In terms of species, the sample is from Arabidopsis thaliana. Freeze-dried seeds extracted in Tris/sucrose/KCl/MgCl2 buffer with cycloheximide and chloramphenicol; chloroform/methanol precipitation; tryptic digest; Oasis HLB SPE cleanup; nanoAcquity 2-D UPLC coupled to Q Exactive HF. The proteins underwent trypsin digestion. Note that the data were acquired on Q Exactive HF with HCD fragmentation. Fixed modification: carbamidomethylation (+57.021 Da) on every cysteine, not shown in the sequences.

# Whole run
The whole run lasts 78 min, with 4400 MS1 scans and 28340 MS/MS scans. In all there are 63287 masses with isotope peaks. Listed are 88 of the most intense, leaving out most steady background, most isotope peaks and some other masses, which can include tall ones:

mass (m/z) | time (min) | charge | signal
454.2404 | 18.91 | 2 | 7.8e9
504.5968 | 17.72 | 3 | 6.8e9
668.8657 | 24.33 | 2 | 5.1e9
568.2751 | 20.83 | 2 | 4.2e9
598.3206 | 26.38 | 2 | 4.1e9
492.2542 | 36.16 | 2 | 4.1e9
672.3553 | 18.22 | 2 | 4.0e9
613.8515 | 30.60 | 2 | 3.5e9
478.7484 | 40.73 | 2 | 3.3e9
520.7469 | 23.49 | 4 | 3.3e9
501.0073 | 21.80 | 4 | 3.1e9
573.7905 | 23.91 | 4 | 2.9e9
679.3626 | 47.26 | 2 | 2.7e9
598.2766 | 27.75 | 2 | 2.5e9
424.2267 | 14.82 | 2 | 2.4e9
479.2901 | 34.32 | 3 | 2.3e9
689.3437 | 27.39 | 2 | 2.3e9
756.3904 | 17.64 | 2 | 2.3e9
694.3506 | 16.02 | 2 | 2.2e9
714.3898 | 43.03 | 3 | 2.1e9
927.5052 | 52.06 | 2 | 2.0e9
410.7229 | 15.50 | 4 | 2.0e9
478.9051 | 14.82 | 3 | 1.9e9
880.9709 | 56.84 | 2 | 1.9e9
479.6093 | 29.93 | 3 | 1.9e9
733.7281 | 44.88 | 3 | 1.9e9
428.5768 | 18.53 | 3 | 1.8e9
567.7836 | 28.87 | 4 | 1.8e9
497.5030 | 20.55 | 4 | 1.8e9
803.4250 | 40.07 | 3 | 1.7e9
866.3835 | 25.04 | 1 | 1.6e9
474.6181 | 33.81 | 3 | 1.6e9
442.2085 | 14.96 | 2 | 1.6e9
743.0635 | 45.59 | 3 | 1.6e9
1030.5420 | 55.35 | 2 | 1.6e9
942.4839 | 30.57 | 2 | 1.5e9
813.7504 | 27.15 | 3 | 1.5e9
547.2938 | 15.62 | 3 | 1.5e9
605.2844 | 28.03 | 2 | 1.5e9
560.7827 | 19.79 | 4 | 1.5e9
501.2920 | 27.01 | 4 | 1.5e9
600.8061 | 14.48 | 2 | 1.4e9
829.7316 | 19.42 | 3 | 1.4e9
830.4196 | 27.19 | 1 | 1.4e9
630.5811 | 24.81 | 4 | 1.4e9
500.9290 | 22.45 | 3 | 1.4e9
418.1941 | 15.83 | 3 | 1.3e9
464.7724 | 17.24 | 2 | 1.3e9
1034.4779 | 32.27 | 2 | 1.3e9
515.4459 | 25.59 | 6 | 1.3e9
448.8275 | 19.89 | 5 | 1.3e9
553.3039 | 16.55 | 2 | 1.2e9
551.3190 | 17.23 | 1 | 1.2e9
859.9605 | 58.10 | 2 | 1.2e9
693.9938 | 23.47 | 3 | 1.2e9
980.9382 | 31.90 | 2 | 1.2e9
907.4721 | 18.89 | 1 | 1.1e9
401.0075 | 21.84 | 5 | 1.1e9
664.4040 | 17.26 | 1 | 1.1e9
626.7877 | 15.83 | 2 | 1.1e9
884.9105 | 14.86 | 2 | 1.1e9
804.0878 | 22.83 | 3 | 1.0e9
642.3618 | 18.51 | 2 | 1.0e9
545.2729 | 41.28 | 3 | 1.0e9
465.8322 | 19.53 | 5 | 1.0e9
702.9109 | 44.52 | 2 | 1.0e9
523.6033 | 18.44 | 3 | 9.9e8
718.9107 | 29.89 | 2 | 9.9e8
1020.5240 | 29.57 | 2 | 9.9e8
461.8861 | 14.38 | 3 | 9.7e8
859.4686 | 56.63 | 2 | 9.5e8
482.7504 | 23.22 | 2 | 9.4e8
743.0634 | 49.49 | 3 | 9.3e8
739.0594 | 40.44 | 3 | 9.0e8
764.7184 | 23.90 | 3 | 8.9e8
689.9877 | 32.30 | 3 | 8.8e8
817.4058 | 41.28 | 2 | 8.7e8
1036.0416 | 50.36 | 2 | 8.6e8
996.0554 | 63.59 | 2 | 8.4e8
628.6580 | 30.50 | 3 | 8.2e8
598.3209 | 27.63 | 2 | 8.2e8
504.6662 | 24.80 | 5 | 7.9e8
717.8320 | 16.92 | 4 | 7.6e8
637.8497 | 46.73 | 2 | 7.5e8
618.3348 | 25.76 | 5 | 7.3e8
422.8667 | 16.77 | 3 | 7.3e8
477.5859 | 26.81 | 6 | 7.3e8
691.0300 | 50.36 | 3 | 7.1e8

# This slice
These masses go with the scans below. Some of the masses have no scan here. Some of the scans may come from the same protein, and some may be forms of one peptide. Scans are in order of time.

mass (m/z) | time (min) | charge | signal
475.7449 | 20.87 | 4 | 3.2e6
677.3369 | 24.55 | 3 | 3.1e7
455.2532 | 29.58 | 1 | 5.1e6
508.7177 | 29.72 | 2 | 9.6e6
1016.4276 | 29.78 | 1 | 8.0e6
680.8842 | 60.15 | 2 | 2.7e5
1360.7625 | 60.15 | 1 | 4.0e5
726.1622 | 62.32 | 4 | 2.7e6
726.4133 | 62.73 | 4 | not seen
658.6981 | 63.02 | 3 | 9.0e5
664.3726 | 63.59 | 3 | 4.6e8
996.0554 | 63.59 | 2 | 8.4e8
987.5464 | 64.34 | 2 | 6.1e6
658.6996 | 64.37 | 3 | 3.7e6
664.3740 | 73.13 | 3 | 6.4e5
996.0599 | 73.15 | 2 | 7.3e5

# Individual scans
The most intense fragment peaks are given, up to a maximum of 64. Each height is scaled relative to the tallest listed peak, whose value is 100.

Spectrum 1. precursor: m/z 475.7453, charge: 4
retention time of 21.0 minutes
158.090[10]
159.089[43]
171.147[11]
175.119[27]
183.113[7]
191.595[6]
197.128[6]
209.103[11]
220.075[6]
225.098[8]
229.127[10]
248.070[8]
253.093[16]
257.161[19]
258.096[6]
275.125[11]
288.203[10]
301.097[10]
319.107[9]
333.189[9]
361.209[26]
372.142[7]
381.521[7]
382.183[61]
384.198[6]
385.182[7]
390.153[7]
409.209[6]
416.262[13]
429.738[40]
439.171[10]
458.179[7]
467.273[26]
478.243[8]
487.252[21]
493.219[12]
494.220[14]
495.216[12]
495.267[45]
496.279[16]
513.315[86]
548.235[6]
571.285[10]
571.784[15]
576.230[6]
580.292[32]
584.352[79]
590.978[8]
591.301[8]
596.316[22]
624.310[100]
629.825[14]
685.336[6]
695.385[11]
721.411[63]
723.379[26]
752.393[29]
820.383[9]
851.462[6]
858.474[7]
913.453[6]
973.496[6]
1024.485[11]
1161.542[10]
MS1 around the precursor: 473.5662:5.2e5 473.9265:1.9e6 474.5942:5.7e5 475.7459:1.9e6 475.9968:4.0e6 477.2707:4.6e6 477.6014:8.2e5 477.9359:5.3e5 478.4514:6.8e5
Interpretation: EGGRIEVWDHHAPQLR
Certainty: very strong
From: 12S seed storage protein CRB (CRB, P15456)
Fragment matches:
ion	m/z
y1-NH3+	158.090
Imm-W	159.089
y1+	175.119
b4-H2O++	191.595
internal-HA	209.103
internal-DH-CO	225.098
internal-DH	253.093
y4++	257.161
internal-HH	275.125
y2+	288.203
y6++	361.209
b4-H2O+	382.183
internal-DHH	390.153
y3+	416.262
y7++	429.738
internal-WDH	439.171
y8-H2O++	478.243
y8++	487.252
b5-H2O+	495.267
y4+	513.315
y9-H2O++	571.285
y9-NH3++	571.784
internal-WDHH	576.230
y9++	580.292
y5+	584.352
y15+++	590.978
b6-H2O+	624.310
y10++	629.825
y6+	721.411
b7-H2O+	723.379
y7+	858.474
y8+	973.496
b9-H2O+	1024.485
b10-H2O+	1161.542

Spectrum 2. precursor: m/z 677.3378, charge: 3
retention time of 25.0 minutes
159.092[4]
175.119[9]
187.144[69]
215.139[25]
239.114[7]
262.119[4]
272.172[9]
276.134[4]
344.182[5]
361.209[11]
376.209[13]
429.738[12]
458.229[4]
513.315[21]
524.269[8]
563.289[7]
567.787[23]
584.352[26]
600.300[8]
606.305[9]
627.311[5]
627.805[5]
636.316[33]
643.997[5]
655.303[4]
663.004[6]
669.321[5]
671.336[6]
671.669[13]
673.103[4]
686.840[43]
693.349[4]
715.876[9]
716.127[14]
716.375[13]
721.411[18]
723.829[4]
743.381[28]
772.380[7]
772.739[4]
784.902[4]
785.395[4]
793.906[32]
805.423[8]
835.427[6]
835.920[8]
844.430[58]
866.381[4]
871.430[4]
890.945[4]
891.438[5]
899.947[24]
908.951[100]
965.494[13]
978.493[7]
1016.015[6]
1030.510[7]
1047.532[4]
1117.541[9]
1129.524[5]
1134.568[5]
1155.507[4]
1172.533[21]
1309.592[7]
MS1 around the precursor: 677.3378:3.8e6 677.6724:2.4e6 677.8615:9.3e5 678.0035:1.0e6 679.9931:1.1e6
Interpretation: none found

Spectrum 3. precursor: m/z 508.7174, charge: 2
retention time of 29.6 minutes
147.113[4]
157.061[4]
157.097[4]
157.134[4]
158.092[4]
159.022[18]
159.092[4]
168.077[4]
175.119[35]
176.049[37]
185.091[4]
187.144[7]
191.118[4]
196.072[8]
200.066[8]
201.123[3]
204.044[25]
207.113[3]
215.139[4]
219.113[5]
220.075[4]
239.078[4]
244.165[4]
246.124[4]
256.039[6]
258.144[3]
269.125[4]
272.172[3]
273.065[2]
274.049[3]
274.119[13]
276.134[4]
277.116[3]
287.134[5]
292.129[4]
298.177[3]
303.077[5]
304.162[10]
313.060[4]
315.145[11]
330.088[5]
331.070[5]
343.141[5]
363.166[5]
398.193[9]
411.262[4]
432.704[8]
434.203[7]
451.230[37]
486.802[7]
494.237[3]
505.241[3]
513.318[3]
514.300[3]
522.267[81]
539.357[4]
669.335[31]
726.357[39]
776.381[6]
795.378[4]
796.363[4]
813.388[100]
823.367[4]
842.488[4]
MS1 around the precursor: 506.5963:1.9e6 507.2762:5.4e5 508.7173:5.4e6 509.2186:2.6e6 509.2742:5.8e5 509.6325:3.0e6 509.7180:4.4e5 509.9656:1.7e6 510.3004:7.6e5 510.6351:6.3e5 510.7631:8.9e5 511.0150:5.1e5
Interpretation: (+43.01)-CSGFAFER
Certainty: strong
From: 12S seed storage protein CRB (CRB, P15456)
Fragment matches:
ion	m/z
y1-NH3+	158.092
y1+	175.119
a1+	176.049
internal-FA-CO	191.118
b1+	204.044
internal-FA	219.113
b2-H2O+	273.065
internal-SGF-H2O	274.119
internal-GFA	276.134
internal-FE	277.116
y2-NH3+	287.134
internal-SGF	292.129
y2+	304.162
b3-H2O+	330.088
internal-SGFA	363.166
y7-H2O++	398.193
y3-NH3+	434.203
y3+	451.230
y4-NH3+	505.241
y4+	522.267
y5+	669.335
y6+	726.357
y7-H2O+	795.378
y7-NH3+	796.363
y7+	813.388

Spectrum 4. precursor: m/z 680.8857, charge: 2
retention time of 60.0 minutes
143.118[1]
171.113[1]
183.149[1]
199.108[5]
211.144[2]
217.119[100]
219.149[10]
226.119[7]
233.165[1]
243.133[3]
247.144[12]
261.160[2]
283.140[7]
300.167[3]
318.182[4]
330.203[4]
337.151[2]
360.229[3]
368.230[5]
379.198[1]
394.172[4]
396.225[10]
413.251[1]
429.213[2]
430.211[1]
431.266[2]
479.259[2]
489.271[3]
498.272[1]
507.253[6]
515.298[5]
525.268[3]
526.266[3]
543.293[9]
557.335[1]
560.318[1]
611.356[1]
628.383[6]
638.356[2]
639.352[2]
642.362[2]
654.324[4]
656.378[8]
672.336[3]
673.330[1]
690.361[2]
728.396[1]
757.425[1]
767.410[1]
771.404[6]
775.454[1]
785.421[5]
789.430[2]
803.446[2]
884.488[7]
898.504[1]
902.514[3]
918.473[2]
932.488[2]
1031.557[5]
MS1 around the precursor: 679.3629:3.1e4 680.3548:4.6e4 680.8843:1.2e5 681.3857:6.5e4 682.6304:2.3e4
Interpretation: FVIEPQGLFLPT
Certainty: very strong
From: 12S seed storage protein CRB (CRB, P15456)
Fragment matches:
ion	m/z
internal-GL-CO	143.118
internal-GL	171.113
internal-LP-CO	183.149
y2-H2O+	199.108
internal-LP	211.144
y2+	217.119
a2+	219.149
internal-PQ	226.119
internal-LF-CO	233.165
internal-IE	243.133
b2+	247.144
internal-LF	261.160
internal-PQG	283.140
internal-GLF	318.182
y3+	330.203
b3+	360.229
internal-PQGL	396.225
internal-GLFL	431.266
b4+	489.271
internal-PQGLF	543.293
internal-PQGLFL	656.378
y7-H2O+	757.425
b7+	771.404
b8+	884.488
b9+	1031.557

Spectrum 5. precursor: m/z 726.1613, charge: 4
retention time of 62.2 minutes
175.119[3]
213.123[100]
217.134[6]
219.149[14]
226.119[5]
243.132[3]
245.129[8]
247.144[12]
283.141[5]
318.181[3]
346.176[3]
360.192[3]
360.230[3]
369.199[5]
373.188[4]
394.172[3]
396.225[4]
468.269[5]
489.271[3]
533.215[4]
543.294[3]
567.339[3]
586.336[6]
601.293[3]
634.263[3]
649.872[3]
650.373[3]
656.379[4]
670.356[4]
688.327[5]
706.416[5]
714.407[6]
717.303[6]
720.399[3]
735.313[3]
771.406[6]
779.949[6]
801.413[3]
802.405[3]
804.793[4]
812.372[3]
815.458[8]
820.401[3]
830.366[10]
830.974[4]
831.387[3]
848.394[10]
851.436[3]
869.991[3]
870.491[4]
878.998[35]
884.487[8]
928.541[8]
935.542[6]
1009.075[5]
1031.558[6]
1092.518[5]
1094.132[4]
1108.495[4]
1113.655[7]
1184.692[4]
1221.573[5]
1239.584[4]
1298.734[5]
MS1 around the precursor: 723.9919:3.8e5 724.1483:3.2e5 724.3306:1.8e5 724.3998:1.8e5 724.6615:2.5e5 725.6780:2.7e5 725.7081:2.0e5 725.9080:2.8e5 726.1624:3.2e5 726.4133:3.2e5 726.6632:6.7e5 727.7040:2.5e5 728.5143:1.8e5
Interpretation: FVIEPQGLFLPTFLNAGKLTFVVHGR at M+1
Certainty: very strong
From: 12S seed storage protein CRB (CRB, P15456)
Fragment matches:
ion	m/z
y1+	175.119
a2+	219.149
internal-PQ	226.119
internal-IE	243.132
b2+	247.144
internal-PQG	283.141
internal-GLF	318.181
internal-PTF	346.176
b3+	360.230
y3+	369.199
internal-PQGL	396.225
y4+	468.269
b4+	489.271
internal-PQGLF	543.294
y5+	567.339
y16+++	586.336
y12++	649.872
y12++ M+1	650.373
internal-PQGLFL	656.379
y13++	706.416
y6+	714.407
b7+	771.406
y14++	779.949
y22+++	804.793
y7+	815.458
y16-H2O++	869.991
y16-NH3++	870.491
y16++	878.998
b8+	884.487
y8+	928.541
y17++	935.542
y18++	1009.075
b9+	1031.558
y10+	1113.655
y11+	1184.692
y12+	1298.734

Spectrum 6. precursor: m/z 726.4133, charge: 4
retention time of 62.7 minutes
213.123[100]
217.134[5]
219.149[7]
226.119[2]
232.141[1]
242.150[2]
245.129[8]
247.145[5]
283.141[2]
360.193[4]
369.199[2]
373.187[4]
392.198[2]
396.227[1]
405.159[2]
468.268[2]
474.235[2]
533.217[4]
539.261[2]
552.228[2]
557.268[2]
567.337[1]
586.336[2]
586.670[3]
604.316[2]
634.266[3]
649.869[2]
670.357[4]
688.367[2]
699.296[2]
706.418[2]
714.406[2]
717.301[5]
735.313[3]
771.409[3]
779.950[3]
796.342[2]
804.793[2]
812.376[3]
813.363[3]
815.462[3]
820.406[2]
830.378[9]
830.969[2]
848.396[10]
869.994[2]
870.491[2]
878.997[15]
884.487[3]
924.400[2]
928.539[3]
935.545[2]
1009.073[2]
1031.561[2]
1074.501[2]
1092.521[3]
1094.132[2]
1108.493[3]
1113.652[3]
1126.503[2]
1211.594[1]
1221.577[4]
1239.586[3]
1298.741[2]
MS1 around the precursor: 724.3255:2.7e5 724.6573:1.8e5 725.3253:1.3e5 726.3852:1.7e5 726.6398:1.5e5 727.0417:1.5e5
Interpretation: FVIEPQGLFLPTFLNAGKLTFVVHGR at M+2
Certainty: very strong
From: 12S seed storage protein CRB (CRB, P15456)
Fragment matches:
ion	m/z
a2+	219.149
y2+	232.141
b2+	247.145
internal-PQG	283.141
y3+	369.199
internal-PQGL	396.227
y4+	468.268
y5+	567.337
y16+++	586.336
y16+++ M+1	586.670
y12++	649.869
y13++	706.418
y6+	714.406
b7+	771.409
y14++	779.950
y22+++	804.793
y7+	815.462
y16-H2O++	869.994
y16-NH3++	870.491
y16++	878.997
b8+	884.487
y8+	928.539
y17++	935.545
y18++	1009.073
b9+	1031.561
b20++	1094.132
y10+	1113.652
y12+	1298.741

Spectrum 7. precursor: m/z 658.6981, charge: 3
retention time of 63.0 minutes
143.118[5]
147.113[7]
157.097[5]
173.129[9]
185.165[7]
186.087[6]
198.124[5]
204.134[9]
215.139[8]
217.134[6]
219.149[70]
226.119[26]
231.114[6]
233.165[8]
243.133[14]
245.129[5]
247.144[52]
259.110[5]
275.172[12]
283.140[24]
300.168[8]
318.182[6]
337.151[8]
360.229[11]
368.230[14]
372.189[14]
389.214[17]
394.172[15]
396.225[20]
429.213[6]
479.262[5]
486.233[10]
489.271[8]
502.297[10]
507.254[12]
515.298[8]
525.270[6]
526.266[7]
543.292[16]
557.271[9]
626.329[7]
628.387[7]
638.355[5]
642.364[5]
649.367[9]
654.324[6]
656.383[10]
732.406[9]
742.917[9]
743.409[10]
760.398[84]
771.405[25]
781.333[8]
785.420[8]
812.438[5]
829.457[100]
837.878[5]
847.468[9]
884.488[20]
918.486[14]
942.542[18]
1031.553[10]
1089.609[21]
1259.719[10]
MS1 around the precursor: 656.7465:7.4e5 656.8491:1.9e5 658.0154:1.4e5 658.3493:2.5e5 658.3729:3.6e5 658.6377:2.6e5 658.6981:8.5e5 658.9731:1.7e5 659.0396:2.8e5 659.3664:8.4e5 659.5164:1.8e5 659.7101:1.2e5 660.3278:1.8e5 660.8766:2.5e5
Interpretation: no peptide assigned

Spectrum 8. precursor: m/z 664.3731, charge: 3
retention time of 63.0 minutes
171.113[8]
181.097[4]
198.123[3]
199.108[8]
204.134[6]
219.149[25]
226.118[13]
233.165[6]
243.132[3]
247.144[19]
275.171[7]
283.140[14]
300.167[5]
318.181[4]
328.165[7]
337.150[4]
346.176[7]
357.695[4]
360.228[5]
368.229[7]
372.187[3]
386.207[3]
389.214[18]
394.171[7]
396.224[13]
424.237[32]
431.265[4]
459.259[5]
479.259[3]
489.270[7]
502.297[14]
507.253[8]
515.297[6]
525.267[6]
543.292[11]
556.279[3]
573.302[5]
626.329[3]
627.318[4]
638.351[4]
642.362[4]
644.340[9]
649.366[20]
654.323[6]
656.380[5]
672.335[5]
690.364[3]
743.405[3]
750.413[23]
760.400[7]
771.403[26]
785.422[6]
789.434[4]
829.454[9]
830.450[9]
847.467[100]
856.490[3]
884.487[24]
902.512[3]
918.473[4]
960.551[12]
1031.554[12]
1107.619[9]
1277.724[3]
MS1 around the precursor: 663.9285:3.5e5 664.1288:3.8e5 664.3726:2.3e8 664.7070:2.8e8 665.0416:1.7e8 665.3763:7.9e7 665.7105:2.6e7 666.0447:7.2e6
Relative to scan 4, the neutral mass is about 630.34 Da heavier. The peaks in common include that scan's b2+, b3+, b4+, b7+, b8+ and b9+. Shifted by that mass: that scan's y2+ to 847.467 (y8+ here), y3+ to 960.551 (y9+ here).
Interpretation: FVIEPQGLFLPTFLNAGK
Certainty: very strong
From: 12S seed storage protein CRB (CRB, P15456)
Fragment matches:
ion	m/z
internal-GL	171.113
internal-PT-H2O	181.097
internal-PQ-CO	198.123
internal-PT	199.108
y2+	204.134
a2+	219.149
internal-PQ	226.118
internal-IE	243.132
b2+	247.144
y3+	275.171
internal-PQG	283.140
internal-GLF	318.181
internal-PTF-H2O	328.165
internal-PTF	346.176
b3+	360.228
y4-NH3+	372.187
y4+	389.214
internal-PQGL	396.224
y8++	424.237
internal-GLFL	431.265
internal-FLPT	459.259
b4+	489.270
y5+	502.297
internal-PQGLF	543.292
internal-PTFLN	573.302
internal-PTFLNA	644.340
y6+	649.366
internal-PQGLFL	656.380
y14-NH3++	743.405
y7+	750.413
b7+	771.403
y8-H2O+	829.454
y8+	847.467
a8+	856.490
b8+	884.487
y9+	960.551
b9+	1031.554
y10+	1107.619
y12+	1277.724

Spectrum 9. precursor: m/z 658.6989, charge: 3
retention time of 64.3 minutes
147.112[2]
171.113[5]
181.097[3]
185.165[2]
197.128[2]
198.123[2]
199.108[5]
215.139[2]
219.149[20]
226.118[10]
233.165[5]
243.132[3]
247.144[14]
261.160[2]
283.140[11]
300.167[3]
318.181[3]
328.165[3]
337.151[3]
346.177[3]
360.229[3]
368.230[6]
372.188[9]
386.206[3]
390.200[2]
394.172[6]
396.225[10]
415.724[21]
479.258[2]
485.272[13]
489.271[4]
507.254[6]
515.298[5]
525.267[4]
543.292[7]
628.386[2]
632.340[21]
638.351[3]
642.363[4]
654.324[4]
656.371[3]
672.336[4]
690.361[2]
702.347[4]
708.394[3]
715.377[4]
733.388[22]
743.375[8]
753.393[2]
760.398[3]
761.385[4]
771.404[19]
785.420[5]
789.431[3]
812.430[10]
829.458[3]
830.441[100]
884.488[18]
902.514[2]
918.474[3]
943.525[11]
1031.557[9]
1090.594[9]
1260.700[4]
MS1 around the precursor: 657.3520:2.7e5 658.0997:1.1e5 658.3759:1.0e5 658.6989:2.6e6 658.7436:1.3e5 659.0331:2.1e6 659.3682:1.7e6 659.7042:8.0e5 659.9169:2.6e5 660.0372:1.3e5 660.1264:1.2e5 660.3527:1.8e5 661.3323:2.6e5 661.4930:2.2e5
Against scan 8, this peptide measures about 17.02 Da lighter. The peaks in common include scan 8's b2+, b3+, b4+, b7+, b8+ and b9+. Moved by the same mass: that scan's y4+ to 372.188, y5+ to 485.272, y6+ to 632.340, y7+ to 733.388, y8+ to 830.441.
Interpretation: FVIEPQGLFLPTFLN(-17.03)AGK
Certainty: moderate
From: 12S seed storage protein CRB (CRB, P15456), if the peptide is right
Fragment matches:
ion	m/z
y1+	147.112
internal-GL	171.113
internal-PT-H2O	181.097
internal-PQ-CO	198.123
internal-PT	199.108
internal-IE-CO	215.139
a2+	219.149
internal-PQ	226.118
internal-LF-CO	233.165
internal-IE	243.132
b2+	247.144
internal-LF	261.160
internal-PQG	283.140
internal-GLF	318.181
internal-PTF-H2O	328.165
internal-PTF	346.177
b3+	360.229
y4+	372.188
internal-PQGL	396.225
y8++	415.724
y5+	485.272
b4+	489.271
internal-PQGLF	543.292
y6+	632.340
y7-H2O+	715.377
y7+	733.388
b7-H2O+	753.393
b7+	771.404
y8-H2O+	812.430
y8+	830.441
b8+	884.488
y9+	943.525
b9+	1031.557
y10+	1090.594
y12+	1260.700

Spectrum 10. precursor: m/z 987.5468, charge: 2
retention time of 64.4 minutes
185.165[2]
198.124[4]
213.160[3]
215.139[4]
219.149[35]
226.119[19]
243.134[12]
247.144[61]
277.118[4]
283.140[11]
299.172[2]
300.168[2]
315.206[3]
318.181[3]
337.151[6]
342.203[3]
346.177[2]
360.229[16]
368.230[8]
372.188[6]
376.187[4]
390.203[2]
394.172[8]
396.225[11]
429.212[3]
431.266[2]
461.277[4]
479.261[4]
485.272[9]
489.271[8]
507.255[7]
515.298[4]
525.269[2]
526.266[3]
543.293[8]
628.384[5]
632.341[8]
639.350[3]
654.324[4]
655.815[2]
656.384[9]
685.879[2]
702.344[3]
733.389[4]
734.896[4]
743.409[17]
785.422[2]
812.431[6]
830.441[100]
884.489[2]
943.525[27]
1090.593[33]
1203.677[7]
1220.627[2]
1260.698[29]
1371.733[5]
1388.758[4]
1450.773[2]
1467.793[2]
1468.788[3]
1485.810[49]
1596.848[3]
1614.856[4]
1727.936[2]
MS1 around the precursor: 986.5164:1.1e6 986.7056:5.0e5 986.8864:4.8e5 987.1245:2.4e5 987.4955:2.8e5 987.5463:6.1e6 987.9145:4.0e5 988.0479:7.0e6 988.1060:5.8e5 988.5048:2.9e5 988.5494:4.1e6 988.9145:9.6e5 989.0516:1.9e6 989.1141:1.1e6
Compared with scan 8, the neutral mass is about 17.02 Da lighter. Recurring here: that scan's b2+, b3+, b4+ and b8+. Moved by the same mass: scan 8's y4+ to 372.188, y5+ to 485.272, y6+ to 632.341, y7+ to 733.389, y8+ to 830.441.
Interpretation: FVIEPQGLFLPTFLN(-17.03)AGK
Certainty: moderate
From: 12S seed storage protein CRB (CRB, P15456), if the peptide is right
Fragment matches:
ion	m/z
internal-VI-CO	185.165
internal-PQ-CO	198.124
internal-VI	213.160
internal-IE-CO	215.139
a2+	219.149
internal-PQ	226.119
internal-IE	243.134
b2+	247.144
internal-PQG	283.140
internal-QGL	299.172
internal-GLF	318.181
internal-VIE	342.203
internal-PTF	346.177
b3+	360.229
y4+	372.188
internal-PQGL	396.225
internal-FLN(-17.03)A	429.212
internal-GLFL	431.266
a4+	461.277
y5+	485.272
b4+	489.271
internal-PQGLF	543.293
y6+	632.341
y13-H2O++	685.879
y7+	733.389
y14-NH3++	734.896
y14++	743.409
y8-H2O+	812.431
y8+	830.441
b8+	884.489
y9+	943.525
y10+	1090.593
y11+	1203.677
y12+	1260.698
y13-NH3+	1371.733
y13+	1388.758
y14-H2O+	1467.793
y14-NH3+	1468.788
y14+	1485.810
y15-H2O+	1596.848
y15+	1614.856
y16+	1727.936

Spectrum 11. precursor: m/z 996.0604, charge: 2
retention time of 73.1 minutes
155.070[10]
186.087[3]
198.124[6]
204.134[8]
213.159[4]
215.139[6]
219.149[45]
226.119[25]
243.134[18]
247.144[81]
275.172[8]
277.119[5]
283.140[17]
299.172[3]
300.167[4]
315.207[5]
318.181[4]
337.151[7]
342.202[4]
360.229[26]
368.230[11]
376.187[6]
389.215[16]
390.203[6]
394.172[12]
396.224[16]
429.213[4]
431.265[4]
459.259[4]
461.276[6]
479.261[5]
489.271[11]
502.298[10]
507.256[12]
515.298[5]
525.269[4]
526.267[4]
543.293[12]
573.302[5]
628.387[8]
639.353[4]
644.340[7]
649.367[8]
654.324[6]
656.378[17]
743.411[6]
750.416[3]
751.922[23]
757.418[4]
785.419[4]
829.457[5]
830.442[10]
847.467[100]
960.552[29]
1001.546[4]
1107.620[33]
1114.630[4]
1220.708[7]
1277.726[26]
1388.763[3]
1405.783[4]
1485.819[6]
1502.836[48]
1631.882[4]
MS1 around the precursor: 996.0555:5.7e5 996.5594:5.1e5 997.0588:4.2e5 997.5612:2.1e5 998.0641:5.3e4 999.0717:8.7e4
The same neutral mass as scan 8, in a different charge state, but 10 min later. Shared peaks include scan 8's y4+, y5+, y6+, y7+, y8+, y9+, y10+ and y12+.
Interpretation: FVIEPQGLFLPTFLNAGK
Certainty: very strong
From: 12S seed storage protein CRB (CRB, P15456)
Fragment matches:
ion	m/z
internal-QG	186.087
internal-PQ-CO	198.124
y2+	204.134
internal-VI	213.159
internal-IE-CO	215.139
a2+	219.149
internal-PQ	226.119
internal-IE	243.134
b2+	247.144
y3+	275.172
internal-PQG	283.140
internal-QGL	299.172
internal-GLF	318.181
internal-VIE	342.202
b3+	360.229
y4+	389.215
internal-PQGL	396.224
internal-GLFL	431.265
internal-FLPT	459.259
a4+	461.276
b4+	489.271
y5+	502.298
internal-PQGLF	543.293
internal-PTFLN	573.302
internal-PTFLNA	644.340
y6+	649.367
internal-PQGLFL	656.378
y14-NH3++	743.411
y7+	750.416
y14++	751.922
y8-H2O+	829.457
y8-NH3+	830.442
y8+	847.467
y9+	960.552
y10+	1107.620
y11+	1220.708
y12+	1277.726
y13-NH3+	1388.763
y13+	1405.783
y14-NH3+	1485.819
y14+	1502.836
y15+	1631.882

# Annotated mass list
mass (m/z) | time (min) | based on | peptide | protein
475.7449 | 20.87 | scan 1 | EGGRIEVWDHHAPQLR | CRB
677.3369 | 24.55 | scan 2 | unassigned | -
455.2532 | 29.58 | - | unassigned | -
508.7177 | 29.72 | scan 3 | (+43.01)-CSGFAFER | CRB
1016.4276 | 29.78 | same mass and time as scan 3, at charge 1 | (+43.01)-CSGFAFER | CRB
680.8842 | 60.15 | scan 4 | FVIEPQGLFLPT | CRB
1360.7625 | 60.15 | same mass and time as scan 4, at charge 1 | FVIEPQGLFLPT | CRB
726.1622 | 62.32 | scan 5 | FVIEPQGLFLPTFLNAGKLTFVVHGR at M+1 | CRB
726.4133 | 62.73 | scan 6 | FVIEPQGLFLPTFLNAGKLTFVVHGR at M+2 | CRB
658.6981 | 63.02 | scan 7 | unassigned | -
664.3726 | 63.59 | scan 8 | FVIEPQGLFLPTFLNAGK | CRB
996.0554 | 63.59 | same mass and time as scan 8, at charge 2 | FVIEPQGLFLPTFLNAGK | CRB
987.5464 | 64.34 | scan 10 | FVIEPQGLFLPTFLN(-17.03)AGK (uncertain) | CRB, if the peptide is right
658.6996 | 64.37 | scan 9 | FVIEPQGLFLPTFLN(-17.03)AGK (uncertain) | CRB, if the peptide is right
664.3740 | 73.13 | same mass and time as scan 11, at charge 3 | FVIEPQGLFLPTFLNAGK | CRB
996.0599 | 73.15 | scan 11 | FVIEPQGLFLPTFLNAGK | CRB

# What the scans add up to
- Scans 1, 3, 4, 5, 6, 8 and 11: 5 peptides of 12S seed storage protein CRB (CRB, P15456). These scans cover residues 47-96 of its 455 residues. Scans 9 and 10 may belong here too.